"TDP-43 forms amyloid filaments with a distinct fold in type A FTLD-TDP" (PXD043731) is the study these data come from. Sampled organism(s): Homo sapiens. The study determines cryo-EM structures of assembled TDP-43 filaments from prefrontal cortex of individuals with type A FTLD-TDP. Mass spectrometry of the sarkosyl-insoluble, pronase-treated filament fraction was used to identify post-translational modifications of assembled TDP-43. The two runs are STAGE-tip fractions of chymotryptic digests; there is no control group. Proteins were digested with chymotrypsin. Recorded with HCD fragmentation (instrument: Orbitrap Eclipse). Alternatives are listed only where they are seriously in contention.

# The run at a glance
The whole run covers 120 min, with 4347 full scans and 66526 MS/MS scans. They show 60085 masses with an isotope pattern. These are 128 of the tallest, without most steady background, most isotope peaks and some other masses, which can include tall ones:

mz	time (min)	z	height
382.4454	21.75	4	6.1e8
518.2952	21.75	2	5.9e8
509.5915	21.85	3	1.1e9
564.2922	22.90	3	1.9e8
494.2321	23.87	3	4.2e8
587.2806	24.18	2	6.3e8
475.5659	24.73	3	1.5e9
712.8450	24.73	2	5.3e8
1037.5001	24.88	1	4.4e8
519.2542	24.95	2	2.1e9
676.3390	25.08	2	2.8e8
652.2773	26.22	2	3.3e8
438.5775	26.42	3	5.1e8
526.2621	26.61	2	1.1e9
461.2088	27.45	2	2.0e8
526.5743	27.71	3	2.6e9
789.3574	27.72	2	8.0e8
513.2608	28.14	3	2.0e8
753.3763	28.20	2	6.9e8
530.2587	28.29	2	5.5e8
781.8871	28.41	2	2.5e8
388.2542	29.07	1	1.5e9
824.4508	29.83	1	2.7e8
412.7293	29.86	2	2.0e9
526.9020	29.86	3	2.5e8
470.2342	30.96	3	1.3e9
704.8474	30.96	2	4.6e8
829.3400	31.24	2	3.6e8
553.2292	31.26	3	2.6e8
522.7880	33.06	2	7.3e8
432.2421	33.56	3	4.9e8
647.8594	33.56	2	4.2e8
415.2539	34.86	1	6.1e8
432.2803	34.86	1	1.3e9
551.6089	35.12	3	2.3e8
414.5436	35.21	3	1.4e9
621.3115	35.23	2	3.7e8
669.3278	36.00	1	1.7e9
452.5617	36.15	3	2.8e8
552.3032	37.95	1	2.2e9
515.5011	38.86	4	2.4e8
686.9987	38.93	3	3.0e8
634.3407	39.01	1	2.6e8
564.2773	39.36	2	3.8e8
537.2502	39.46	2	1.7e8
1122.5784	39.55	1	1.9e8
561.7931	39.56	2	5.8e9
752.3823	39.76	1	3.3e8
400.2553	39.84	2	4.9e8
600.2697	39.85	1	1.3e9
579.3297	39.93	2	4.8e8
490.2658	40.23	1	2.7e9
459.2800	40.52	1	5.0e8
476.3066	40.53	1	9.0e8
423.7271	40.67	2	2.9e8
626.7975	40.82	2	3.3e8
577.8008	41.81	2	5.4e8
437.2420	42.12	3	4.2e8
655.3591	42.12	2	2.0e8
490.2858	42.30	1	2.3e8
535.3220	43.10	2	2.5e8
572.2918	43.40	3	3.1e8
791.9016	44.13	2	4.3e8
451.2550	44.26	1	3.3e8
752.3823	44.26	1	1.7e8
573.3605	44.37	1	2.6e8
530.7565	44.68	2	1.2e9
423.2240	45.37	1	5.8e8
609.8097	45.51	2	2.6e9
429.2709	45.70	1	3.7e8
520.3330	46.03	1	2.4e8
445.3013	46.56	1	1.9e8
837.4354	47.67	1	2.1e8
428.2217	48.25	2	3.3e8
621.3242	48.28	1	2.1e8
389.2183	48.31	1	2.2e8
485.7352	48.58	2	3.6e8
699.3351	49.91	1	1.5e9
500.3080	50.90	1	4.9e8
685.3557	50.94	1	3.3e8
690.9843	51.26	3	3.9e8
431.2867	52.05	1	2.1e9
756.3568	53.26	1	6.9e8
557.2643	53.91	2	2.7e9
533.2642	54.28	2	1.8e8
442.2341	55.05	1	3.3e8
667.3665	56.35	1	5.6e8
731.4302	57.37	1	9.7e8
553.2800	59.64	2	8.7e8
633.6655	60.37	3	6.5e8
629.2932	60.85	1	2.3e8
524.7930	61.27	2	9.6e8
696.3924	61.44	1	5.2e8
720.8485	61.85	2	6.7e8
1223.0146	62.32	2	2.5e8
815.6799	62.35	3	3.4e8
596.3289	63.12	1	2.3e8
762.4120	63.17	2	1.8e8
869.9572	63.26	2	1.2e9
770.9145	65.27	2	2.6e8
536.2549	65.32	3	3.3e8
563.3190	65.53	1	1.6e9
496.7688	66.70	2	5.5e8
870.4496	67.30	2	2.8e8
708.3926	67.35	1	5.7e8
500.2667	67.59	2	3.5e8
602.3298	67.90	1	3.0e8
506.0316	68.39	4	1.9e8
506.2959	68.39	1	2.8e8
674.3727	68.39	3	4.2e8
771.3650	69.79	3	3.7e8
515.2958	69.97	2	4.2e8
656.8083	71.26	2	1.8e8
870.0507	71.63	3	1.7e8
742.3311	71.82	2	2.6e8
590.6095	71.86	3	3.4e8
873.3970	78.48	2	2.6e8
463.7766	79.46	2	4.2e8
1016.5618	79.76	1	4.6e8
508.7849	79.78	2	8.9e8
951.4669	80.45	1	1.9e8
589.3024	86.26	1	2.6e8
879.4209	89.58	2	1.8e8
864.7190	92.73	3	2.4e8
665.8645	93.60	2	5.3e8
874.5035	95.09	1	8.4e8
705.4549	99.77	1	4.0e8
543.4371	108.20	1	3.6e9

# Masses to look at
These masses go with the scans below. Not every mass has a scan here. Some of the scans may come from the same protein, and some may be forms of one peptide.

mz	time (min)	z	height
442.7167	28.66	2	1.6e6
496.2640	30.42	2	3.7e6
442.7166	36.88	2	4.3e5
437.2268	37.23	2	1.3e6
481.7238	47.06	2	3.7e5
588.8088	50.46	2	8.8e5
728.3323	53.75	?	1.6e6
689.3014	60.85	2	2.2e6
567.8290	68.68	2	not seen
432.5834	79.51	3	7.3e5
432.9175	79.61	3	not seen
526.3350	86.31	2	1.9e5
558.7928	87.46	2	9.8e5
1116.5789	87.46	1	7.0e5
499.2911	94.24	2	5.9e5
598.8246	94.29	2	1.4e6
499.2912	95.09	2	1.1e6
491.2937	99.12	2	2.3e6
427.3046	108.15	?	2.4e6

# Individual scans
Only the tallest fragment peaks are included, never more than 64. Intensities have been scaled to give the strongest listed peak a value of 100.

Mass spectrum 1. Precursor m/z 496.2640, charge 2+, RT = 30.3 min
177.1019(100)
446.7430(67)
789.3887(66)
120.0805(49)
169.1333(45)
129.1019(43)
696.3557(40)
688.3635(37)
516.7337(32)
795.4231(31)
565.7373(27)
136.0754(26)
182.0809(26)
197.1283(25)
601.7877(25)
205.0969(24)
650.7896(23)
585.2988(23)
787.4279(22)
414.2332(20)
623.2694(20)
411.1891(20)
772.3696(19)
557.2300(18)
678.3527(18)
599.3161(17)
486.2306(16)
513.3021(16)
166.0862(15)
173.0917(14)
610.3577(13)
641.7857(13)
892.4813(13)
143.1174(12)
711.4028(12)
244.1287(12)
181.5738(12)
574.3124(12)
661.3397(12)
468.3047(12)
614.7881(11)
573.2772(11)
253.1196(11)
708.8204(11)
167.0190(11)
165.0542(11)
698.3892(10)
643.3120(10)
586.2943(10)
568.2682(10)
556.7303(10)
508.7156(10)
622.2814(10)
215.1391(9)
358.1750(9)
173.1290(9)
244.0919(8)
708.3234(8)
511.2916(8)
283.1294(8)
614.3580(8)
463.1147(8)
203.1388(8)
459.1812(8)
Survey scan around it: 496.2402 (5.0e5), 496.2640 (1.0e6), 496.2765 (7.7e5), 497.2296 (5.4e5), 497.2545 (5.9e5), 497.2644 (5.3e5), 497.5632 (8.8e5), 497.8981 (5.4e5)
Matched peaks:
mz,ion
120.08,F immonium
177.10,a2
203.14,y2
205.10,b2
486.23,internal-NKDQ
574.31,y5
643.31,b6-H2O
661.34,b6
688.36,y6
772.37,b7-NH3
787.43,y7
789.39,b7
Top candidate: GFVNKDQIA
Confidence: 98%
From: CD81 antigen (CD81, P60033)

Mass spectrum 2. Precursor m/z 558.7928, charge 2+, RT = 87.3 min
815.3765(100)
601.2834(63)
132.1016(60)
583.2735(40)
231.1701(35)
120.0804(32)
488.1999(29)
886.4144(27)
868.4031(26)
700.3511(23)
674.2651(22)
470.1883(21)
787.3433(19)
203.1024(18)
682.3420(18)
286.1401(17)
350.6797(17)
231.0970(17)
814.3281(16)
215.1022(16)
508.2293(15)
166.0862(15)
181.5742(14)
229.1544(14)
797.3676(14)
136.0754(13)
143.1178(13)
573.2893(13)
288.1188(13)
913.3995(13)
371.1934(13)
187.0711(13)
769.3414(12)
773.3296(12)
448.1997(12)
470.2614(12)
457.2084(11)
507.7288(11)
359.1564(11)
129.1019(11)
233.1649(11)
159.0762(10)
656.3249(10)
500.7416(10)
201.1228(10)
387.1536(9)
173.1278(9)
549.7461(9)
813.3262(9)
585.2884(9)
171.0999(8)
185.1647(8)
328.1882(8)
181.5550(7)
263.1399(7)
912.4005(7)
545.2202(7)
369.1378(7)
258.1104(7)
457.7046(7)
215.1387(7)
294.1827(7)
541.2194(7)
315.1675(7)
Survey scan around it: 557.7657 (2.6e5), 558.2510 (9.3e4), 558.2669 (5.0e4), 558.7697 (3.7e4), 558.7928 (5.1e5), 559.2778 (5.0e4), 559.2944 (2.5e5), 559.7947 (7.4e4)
Matched peaks:
mz,ion
132.10,y1
159.08,internal-EG-CO
187.07,internal-EG
203.10,a2
215.10,internal-VD
231.10,b2
231.17,y2
258.11,internal-EGA
286.14,internal-VDA
288.12,b3
328.19,internal-LVD
359.16,b4
371.19,internal-GAEL
387.15,internal-EGAE
470.19,b5-H2O
488.20,b5
573.29,a6
583.27,b6-H2O
601.28,b6
682.34,b7-H2O
700.35,b7
797.37,b8-H2O
815.38,b8
868.40,b9-H2O
886.41,b9
Top candidate: TEGAELVDAVL
Confidence: 99%
From: Tubulin beta-4A chain (TUBB4A, P04350) (or a close relative)

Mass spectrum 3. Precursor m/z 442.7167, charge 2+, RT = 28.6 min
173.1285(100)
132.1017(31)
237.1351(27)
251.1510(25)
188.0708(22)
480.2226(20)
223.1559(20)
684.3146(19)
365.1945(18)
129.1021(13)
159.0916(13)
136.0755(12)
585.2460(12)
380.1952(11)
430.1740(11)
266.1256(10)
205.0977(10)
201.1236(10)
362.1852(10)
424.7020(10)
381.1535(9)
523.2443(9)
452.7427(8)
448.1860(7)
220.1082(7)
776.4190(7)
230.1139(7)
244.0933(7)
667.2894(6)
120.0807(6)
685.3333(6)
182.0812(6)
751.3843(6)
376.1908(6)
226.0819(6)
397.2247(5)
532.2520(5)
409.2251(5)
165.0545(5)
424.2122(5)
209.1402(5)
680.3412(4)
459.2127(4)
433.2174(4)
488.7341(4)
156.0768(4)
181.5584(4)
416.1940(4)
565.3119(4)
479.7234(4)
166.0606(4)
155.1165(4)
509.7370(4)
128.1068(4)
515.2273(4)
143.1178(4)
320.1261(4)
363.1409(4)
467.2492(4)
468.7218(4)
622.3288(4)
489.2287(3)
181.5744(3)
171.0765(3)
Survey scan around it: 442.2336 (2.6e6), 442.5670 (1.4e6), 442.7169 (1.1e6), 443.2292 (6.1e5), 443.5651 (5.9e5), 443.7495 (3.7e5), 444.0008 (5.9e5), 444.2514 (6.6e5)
Matched peaks:
mz,ion
159.09,W immonium
173.13,a2
201.12,b2
205.10,y1
320.13,y2
365.19,internal-VHQ
381.15,internal-HQD
430.17,y3-H2O
448.19,y3
480.22,internal-VHQD
565.31,b5
585.25,y4
667.29,y5-NH3
680.34,b6
684.31,y5
Top candidate: TVVHQDW
Confidence: 99%
From: Immunoglobulin heavy constant gamma 2 (IGHG2, P01859)

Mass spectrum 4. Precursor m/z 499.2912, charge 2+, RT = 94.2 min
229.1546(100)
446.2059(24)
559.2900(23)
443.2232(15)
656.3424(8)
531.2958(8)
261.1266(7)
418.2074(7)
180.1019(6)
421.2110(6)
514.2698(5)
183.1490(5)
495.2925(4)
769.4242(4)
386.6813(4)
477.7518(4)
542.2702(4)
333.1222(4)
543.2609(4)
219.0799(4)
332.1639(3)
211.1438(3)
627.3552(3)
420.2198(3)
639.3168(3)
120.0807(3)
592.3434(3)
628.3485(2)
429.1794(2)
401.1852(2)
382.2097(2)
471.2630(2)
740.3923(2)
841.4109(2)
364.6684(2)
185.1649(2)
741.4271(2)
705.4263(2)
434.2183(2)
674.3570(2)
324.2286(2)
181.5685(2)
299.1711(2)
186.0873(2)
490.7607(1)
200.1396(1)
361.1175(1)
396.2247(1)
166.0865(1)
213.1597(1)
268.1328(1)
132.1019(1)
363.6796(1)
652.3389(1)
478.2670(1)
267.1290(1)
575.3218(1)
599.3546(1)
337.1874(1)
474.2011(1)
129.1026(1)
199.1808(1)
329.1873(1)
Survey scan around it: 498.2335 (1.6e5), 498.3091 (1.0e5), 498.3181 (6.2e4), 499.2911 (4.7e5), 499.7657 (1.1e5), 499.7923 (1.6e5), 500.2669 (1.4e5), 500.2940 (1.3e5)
Matched peaks:
mz,ion
132.10,y1
186.09,internal-AN
211.14,y2-H2O
219.08,internal-M[Oxidation]A
229.15,y2
261.13,b2
299.17,internal-ANI
324.23,y3-H2O
332.16,b3
333.12,internal-M[Oxidation]AN
382.21,b4-CH4SO
396.22,internal-ANIP
429.18,b4-NH3
446.21,b4
495.29,b5-CH4SO
531.30,a5
559.29,b5
592.34,b6-CH4SO
628.35,a6
639.32,b6-NH3
656.34,b6
705.43,b7-CH4SO
741.43,a7
769.42,b7
Top candidate: IM[Oxidation]ANIPLPL
Confidence: 99%
From: Sodium/potassium-transporting ATPase subunit alpha-3 (ATP1A3, P13637)

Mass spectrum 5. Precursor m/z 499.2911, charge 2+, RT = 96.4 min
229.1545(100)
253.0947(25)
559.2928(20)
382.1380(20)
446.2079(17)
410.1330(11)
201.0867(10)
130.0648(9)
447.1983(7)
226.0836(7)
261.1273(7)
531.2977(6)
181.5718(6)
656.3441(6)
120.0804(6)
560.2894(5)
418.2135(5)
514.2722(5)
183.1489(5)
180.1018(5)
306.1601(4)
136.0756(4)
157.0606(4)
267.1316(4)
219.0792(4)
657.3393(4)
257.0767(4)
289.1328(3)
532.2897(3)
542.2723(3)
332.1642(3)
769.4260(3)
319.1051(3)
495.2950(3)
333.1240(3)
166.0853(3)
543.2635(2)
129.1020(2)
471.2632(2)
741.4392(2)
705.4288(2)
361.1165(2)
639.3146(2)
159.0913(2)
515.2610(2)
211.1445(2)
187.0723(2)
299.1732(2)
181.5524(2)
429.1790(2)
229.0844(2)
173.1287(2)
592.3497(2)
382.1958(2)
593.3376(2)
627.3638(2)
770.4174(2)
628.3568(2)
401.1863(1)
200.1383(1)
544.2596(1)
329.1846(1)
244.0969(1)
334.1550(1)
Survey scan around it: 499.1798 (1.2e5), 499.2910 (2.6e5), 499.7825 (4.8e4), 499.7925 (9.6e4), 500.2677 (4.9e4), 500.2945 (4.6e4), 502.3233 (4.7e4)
The same precursor as scan 4, but 2 min later. Recurring here: that scan's b2, b3, b4, b5, b6, b7 and y2.
Matched peaks:
mz,ion
211.14,y2-H2O
219.08,internal-M[Oxidation]A
229.15,y2
261.13,b2
299.17,internal-ANI
332.16,b3
333.12,internal-M[Oxidation]AN
418.21,a4
429.18,b4-NH3
446.21,b4
495.30,b5-CH4SO
531.30,a5
559.29,b5
592.35,b6-CH4SO
639.31,b6-NH3
656.34,b6
705.43,b7-CH4SO
769.43,b7
Top candidate: IM[Oxidation]ANIPLPL
Confidence: 99%
From: Sodium/potassium-transporting ATPase subunit alpha-3 (ATP1A3, P13637)

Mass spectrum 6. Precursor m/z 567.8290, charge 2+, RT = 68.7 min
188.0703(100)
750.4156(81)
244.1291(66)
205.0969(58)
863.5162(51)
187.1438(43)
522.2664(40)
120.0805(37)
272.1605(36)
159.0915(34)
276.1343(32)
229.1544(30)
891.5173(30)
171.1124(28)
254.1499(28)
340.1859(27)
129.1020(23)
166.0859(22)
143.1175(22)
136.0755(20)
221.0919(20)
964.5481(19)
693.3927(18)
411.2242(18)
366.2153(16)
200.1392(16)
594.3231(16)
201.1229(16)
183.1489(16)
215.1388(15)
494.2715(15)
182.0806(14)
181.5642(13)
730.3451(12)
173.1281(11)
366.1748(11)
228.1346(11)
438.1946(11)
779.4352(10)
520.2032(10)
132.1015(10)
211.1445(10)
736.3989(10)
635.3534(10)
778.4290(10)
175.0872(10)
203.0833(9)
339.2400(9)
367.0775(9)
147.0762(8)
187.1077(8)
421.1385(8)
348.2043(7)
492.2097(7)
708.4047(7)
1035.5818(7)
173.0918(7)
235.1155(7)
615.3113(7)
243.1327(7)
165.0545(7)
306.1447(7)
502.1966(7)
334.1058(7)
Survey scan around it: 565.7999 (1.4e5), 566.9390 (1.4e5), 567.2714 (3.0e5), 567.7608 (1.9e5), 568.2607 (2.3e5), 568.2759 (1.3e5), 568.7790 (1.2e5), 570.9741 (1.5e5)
Matched peaks:
mz,ion
132.10,y1
143.12,a2
171.11,b2
211.14,y2-H2O
229.15,y2
254.15,b3-H2O
272.16,b3
348.20,y3-H2O
366.17,internal-EVH
366.22,y3
594.32,y5
693.39,y6
750.42,y7
964.55,y9
1035.58,y10
Top candidate: VATLGVEVHPL
Confidence: 99%
From: GTP-binding nuclear protein Ran (RAN, P62826)

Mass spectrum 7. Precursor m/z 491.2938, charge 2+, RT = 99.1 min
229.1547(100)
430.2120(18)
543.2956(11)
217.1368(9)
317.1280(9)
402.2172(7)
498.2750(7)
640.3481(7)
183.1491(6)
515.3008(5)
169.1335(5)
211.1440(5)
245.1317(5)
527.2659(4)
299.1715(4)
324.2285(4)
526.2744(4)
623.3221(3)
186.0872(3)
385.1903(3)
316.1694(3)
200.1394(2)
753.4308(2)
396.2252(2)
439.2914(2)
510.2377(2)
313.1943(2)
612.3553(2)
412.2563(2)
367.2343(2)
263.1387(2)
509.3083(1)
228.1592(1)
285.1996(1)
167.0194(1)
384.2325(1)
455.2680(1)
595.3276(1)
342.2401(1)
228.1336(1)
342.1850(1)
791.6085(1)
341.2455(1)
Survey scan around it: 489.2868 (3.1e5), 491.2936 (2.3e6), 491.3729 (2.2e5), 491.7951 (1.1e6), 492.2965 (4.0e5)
Relative to scan 5, this peptide measures about 15.99 Da lighter. Recurring here: scan 5's y2. Moved by the same mass: that scan's b2 to 245.13, b3 to 316.17, b4 to 430.21, b5 to 543.30, b6 to 640.35.
Matched peaks:
mz,ion
186.09,internal-AN
200.14,internal-NI-CO
211.14,y2-H2O
217.14,a2
228.13,internal-NI
229.15,y2
245.13,b2
299.17,internal-ANI
316.17,b3
317.13,internal-MAN
324.23,y3-H2O
342.24,y3
396.23,internal-ANIP
402.22,a4
430.21,b4
439.29,y4
515.30,a5
526.27,b5-NH3
543.30,b5
612.36,a6
623.32,b6-NH3
640.35,b6
753.43,b7
Top candidate: IMANIPLPL
Confidence: 99%
From: Sodium/potassium-transporting ATPase subunit alpha-3 (ATP1A3, P13637)

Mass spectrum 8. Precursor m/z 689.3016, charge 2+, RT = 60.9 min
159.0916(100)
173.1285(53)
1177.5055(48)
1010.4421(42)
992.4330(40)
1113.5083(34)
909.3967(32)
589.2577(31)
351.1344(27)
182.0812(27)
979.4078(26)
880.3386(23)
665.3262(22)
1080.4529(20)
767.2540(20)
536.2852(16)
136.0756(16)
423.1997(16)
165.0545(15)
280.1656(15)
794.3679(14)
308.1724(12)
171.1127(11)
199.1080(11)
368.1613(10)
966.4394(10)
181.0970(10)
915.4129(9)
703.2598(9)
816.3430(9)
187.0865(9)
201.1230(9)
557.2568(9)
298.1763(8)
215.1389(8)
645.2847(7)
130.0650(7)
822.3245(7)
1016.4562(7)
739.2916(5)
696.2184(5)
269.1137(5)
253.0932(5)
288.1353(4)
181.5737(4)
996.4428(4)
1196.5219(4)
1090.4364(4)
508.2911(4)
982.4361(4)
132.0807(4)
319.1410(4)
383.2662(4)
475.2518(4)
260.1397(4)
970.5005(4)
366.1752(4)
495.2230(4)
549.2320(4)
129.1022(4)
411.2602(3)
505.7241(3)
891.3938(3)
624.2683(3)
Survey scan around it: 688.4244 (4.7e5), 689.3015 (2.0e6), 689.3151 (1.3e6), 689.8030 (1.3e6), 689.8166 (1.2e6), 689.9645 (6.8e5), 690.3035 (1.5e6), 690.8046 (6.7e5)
Matched peaks:
mz,ion
136.08,Y immonium
159.09,W immonium
171.11,b2
182.08,y1
253.09,internal-HD
260.14,internal-TW-CO
288.14,internal-TW
308.17,b3
366.18,internal-HDL
368.16,y2
423.20,b4
495.22,internal-HDLE
505.72,b9 2+
508.29,a5
536.29,b5
665.33,b6
794.37,b7
909.40,b8
992.43,b9-H2O
1010.44,b9
1196.52,b10
Top candidate: AVHDLEEDTWY
Confidence: 99%
From: Haptoglobin (HP, P00738) (or a close relative)

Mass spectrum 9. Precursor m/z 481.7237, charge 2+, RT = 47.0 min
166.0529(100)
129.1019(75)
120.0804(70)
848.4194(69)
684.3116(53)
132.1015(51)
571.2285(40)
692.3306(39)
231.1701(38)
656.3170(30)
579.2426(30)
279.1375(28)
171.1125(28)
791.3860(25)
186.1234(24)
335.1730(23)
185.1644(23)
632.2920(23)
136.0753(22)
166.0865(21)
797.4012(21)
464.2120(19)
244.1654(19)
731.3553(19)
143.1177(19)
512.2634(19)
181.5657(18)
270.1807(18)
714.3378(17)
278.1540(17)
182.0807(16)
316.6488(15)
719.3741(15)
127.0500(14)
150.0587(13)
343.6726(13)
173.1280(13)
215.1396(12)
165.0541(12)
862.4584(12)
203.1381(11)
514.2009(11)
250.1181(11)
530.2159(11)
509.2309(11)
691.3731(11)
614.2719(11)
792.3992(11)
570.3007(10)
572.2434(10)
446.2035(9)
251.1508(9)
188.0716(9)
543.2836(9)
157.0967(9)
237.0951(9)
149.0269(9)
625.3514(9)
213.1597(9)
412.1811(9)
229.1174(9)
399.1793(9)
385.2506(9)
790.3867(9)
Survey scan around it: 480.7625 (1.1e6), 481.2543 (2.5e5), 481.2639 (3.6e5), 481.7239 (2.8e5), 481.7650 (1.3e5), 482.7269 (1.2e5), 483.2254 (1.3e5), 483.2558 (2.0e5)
Matched peaks:
mz,ion
120.08,F immonium
166.05,y1
215.14,y2-CH4SO
279.14,y2
399.18,internal-FGHG
514.20,b5
571.23,b6
656.32,a7
684.31,b7
790.39,y7
797.40,b8
Top candidate: GDFGHGILM[Oxidation]
Confidence: 99%
From: V-type proton ATPase 116 kDa subunit a 1 (ATP6V0A1, Q93050)

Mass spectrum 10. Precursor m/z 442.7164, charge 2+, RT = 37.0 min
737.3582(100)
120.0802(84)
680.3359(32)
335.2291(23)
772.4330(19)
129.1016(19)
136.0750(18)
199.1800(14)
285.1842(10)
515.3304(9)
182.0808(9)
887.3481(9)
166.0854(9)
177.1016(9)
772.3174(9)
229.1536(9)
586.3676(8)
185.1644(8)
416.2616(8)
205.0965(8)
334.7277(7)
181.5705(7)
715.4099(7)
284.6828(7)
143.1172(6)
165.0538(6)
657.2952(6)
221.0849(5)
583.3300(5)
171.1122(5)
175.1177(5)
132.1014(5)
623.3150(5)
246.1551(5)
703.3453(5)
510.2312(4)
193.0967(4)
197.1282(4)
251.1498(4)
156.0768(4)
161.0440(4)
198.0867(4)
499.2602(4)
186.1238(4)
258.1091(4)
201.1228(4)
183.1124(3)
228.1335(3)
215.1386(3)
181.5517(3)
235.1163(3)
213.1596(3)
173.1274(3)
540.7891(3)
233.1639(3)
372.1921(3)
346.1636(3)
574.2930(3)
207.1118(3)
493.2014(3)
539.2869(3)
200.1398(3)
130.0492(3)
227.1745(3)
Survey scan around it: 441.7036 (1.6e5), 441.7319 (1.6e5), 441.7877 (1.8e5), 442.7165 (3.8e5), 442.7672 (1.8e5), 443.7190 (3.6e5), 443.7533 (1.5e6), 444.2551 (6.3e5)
Matched peaks:
mz,ion
120.08,F immonium
136.08,Y immonium
143.12,internal-GL-CO
171.11,internal-GL
177.10,a2
182.08,y1
205.10,b2
228.13,internal-GGL
493.20,y4-NH3
510.23,y4
623.32,y5
680.34,y6
703.35,b7
737.36,y7
Top candidate: FGGLRDGY
Confidence: 99%
From: GTP-binding nuclear protein Ran (RAN, P62826)

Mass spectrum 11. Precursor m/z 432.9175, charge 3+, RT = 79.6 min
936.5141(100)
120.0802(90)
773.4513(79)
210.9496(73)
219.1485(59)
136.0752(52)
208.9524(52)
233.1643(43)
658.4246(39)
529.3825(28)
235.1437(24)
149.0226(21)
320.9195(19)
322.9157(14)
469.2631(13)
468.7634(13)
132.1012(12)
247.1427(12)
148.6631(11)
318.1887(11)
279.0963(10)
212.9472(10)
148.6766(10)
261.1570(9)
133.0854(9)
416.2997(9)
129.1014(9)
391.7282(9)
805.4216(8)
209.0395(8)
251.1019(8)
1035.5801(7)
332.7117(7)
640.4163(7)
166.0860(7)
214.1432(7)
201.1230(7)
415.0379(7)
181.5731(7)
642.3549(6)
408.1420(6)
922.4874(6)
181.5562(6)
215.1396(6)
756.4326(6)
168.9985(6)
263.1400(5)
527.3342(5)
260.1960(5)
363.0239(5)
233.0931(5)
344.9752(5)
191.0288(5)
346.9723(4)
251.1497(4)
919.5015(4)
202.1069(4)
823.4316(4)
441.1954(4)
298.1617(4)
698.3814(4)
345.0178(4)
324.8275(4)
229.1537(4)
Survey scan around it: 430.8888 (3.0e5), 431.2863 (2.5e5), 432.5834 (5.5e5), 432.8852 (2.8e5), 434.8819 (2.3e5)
Matched peaks:
mz,ion
120.08,F immonium
132.10,y1
136.08,Y immonium
219.15,internal-FV-CO
233.16,a2
235.14,internal-VY-CO
247.14,internal-FV
251.10,internal-YD-CO
260.20,y2
261.16,b2
263.14,internal-VY
279.10,internal-YD
408.14,internal-YDE
416.30,y3
468.76,y7 2+
469.26,y7 2+ iso1
529.38,y4
640.42,y5-H2O
658.42,y5
756.43,y6-NH3
773.45,y6
919.50,y7-NH3
936.51,y7
1035.58,y8
Top candidate: IFVYDEIRKL isolated at M+1
Confidence: 99%
From: Sodium/potassium-transporting ATPase subunit alpha-3 (ATP1A3, P13637) (or a close relative)

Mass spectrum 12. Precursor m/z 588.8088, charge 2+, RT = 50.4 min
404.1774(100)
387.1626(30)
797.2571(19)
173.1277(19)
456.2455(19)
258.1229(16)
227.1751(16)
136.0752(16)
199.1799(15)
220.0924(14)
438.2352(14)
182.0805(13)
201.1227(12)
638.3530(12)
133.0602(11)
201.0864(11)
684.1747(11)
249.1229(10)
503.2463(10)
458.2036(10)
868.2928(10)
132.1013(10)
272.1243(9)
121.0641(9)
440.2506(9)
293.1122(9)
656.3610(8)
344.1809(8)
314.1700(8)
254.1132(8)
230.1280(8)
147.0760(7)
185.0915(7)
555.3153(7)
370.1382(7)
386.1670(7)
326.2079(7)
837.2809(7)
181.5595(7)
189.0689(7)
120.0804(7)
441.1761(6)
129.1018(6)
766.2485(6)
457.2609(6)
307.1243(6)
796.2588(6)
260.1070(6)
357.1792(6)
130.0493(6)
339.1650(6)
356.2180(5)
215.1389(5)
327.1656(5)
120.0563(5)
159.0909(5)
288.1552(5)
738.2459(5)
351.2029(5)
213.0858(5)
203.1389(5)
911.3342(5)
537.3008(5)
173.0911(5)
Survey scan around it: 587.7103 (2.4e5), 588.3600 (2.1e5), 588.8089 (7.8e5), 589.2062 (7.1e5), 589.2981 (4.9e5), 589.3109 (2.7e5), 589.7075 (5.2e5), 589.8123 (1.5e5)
Matched peaks:
mz,ion
133.06,y1
173.13,a2
201.12,b2
220.09,y2
254.11,internal-PSS-H2O
272.12,internal-PSS
288.16,b3
307.12,y3
357.18,b4-H2O
386.17,y4-H2O
404.18,y4
456.25,b5-H2O
503.25,y5
555.32,b6-H2O
656.36,b7-H2O
Top candidate: SLSSVVTVPSSN
Confidence: 99%
From: Immunoglobulin heavy constant gamma 2 (IGHG2, P01859)

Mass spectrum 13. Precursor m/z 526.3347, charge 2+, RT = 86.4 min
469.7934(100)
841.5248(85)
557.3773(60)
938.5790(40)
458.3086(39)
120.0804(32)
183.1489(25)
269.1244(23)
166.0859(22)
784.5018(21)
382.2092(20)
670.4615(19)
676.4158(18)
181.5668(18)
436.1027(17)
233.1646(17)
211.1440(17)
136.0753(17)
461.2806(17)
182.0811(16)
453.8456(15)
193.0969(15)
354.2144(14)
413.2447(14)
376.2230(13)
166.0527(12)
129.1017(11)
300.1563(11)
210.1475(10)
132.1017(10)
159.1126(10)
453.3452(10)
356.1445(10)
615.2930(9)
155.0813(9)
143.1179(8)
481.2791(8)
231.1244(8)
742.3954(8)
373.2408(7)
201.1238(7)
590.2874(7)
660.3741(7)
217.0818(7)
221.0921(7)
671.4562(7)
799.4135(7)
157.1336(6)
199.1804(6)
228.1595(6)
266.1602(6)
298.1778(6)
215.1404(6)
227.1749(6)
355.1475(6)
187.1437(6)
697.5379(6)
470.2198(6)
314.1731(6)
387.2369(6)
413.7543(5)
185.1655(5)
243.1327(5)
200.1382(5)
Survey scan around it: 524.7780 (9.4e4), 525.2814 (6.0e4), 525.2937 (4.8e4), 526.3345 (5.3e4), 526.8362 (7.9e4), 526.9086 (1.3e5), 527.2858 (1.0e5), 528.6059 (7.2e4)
Matched peaks:
mz,ion
132.10,y1
155.08,internal-PG
183.15,a2
211.14,b2
269.12,internal-PGN
354.21,a4
382.21,b4
458.31,y4
461.28,y9-NH3 2+
469.79,y9 2+
481.28,internal-PGNLV
557.38,y5
670.46,y6
784.50,y7
841.52,y8
938.58,y9
Top candidate: LPGNLVGIRL
Confidence: 99%
From: Sodium/potassium-transporting ATPase subunit alpha-3 (ATP1A3, P13637)

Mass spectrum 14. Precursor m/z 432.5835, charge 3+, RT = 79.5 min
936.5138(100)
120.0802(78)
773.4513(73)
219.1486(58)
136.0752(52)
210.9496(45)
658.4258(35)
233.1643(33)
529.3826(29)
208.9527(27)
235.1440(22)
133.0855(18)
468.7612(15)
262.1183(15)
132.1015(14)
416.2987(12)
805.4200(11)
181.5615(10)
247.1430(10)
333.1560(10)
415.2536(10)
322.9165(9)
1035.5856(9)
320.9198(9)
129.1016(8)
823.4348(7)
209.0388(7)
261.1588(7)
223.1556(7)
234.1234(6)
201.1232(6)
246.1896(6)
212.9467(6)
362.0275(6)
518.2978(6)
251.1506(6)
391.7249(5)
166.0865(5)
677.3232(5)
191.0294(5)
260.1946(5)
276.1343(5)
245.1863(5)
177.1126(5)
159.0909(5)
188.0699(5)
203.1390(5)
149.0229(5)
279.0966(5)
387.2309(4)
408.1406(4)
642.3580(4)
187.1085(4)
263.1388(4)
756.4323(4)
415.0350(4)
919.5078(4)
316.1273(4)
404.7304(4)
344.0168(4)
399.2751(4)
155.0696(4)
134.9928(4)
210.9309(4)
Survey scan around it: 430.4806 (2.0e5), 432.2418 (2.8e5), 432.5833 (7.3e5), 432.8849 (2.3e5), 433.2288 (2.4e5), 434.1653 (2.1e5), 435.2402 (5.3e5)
Matched peaks:
mz,ion
120.08,F immonium
132.10,y1
136.08,Y immonium
219.15,internal-FV-CO
233.16,a2
235.14,internal-VY-CO
247.14,internal-FV
260.19,y2
261.16,b2
263.14,internal-VY
279.10,internal-YD
387.23,y6 2+
399.28,y3-NH3
408.14,internal-YDE
416.30,y3
468.76,y7 2+
518.30,y8 2+
529.38,y4
658.43,y5
756.43,y6-NH3
773.45,y6
936.51,y7
1035.59,y8
Top candidate: IFVYDEIRKL
Confidence: 99%
From: Sodium/potassium-transporting ATPase subunit alpha-3 (ATP1A3, P13637) (or a close relative)

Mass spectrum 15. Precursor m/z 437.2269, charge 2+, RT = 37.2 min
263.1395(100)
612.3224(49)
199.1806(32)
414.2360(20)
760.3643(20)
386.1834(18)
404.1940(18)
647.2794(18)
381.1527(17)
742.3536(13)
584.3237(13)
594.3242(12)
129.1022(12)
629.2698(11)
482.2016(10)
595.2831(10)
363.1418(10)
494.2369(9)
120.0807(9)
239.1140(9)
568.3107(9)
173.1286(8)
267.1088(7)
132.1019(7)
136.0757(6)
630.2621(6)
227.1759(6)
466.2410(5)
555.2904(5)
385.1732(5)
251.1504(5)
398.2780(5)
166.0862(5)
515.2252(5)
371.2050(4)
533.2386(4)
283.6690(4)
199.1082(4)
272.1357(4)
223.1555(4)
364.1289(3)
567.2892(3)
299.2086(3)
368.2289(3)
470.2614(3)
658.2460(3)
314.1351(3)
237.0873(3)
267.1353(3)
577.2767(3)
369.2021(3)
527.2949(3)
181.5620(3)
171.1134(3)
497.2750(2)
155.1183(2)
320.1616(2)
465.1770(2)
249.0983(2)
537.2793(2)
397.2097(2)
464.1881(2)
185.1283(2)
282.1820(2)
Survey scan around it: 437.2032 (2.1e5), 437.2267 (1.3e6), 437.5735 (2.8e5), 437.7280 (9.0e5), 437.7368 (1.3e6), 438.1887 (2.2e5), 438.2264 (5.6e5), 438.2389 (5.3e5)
Matched peaks:
mz,ion
120.08,F immonium
166.09,y1
199.18,a2
227.18,b2
267.14,y2
381.15,internal-DQH
386.18,y3-H2O
404.19,y3
470.26,b4
482.20,internal-DQHT
494.24,internal-IDQH
515.23,y4-NH3
629.27,y5-H2O
647.28,y5
742.35,y6-H2O
760.36,y6
Top candidate: IIDQHTF
Confidence: 60%
Lower-ranked matches: ILNEHTF, 25%; none of these, 15%
Different peptides fit this precursor.

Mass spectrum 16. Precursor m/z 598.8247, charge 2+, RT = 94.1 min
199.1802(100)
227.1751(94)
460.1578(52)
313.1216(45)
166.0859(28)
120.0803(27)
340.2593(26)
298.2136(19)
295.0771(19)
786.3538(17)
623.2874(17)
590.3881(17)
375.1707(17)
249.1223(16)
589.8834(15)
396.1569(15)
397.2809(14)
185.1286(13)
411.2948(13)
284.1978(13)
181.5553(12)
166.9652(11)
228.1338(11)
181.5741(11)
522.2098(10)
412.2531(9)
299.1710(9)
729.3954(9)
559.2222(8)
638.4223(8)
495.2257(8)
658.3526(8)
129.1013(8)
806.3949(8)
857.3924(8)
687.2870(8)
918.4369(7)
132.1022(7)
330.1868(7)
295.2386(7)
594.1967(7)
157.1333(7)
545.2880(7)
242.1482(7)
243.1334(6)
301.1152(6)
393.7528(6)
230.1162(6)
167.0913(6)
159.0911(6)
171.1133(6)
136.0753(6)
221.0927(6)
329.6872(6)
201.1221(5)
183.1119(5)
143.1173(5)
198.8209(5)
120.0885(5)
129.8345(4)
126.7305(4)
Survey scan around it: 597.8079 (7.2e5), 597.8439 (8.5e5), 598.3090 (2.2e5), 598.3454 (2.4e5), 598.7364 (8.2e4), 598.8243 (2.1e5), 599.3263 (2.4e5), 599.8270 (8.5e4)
Matched peaks:
mz,ion
120.08,F immonium
143.12,internal-AV-CO
157.13,internal-IA-CO
166.09,y1
167.09,y1 iso1
171.11,internal-AV
185.13,internal-IA
199.18,a2
227.18,b2
228.13,internal-AVG
249.12,y2-CH4SO
284.20,internal-IAV
295.08,internal-M[Oxidation]M[Oxidation]
298.21,internal-LIA
299.17,internal-AVGA
313.12,y2
340.26,b3
375.17,internal-GAVM[Oxidation]
396.16,y3-CH4SO
397.28,internal-LIAV
411.29,b4
460.16,y3
495.23,y4-CH4SO
559.22,y4
623.29,y6-CH4SO
638.42,b7
687.29,y6
786.35,y7
857.39,y8
Top candidate: ILIAVGAVM[Oxidation]M[Oxidation]F
Confidence: 99%
From: CD81 antigen (CD81, P60033)

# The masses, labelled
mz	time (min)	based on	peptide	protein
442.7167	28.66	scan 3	TVVHQDW	IGHG2
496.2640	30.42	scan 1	GFVNKDQIA	CD81
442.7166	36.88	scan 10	FGGLRDGY	RAN
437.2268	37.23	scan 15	IIDQHTF (uncertain)	-
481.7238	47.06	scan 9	GDFGHGILM[Oxidation]	ATP6V0A1
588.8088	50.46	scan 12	SLSSVVTVPSSN	IGHG2
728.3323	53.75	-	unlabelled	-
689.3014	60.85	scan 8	AVHDLEEDTWY	HP (or a close relative)
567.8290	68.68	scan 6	VATLGVEVHPL	RAN
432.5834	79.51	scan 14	IFVYDEIRKL	ATP1A3 (or a close relative)
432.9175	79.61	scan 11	IFVYDEIRKL isolated at M+1	ATP1A3 (or a close relative)
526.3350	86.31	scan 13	LPGNLVGIRL	ATP1A3
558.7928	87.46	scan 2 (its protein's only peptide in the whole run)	TEGAELVDAVL	TUBB4A (or a close relative) (rests on one peptide)
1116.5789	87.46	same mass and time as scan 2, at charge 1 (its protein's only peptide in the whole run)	TEGAELVDAVL	TUBB4A (or a close relative) (rests on one peptide)
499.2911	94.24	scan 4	IM[Oxidation]ANIPLPL	ATP1A3
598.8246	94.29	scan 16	ILIAVGAVM[Oxidation]M[Oxidation]F	CD81
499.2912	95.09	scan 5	IM[Oxidation]ANIPLPL	ATP1A3
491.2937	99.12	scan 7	IMANIPLPL	ATP1A3
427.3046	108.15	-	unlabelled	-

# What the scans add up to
- Scans 1 and 16: 2 peptides of CD81 antigen (CD81, P60033). These scans cover residues 64-74 and 112-120 of its 236 residues.
- Scans 3 and 12: 2 peptides of Immunoglobulin heavy constant gamma 2 (IGHG2, P01859). These scans cover residues 64-75 and 186-192 of its 395 residues.
- Scans 4, 5, 7, 11, 13 and 14: 3 peptides of Sodium/potassium-transporting ATPase subunit alpha-3 (ATP1A3, P13637). These scans cover residues 784-792, 869-878 and 988-997 of its 1013 residues. 1 of the peptides could also come from a close relative.
- Scans 6 and 10: 2 peptides of GTP-binding nuclear protein Ran (RAN, P62826). These scans cover residues 40-50 and 72-79 of its 216 residues.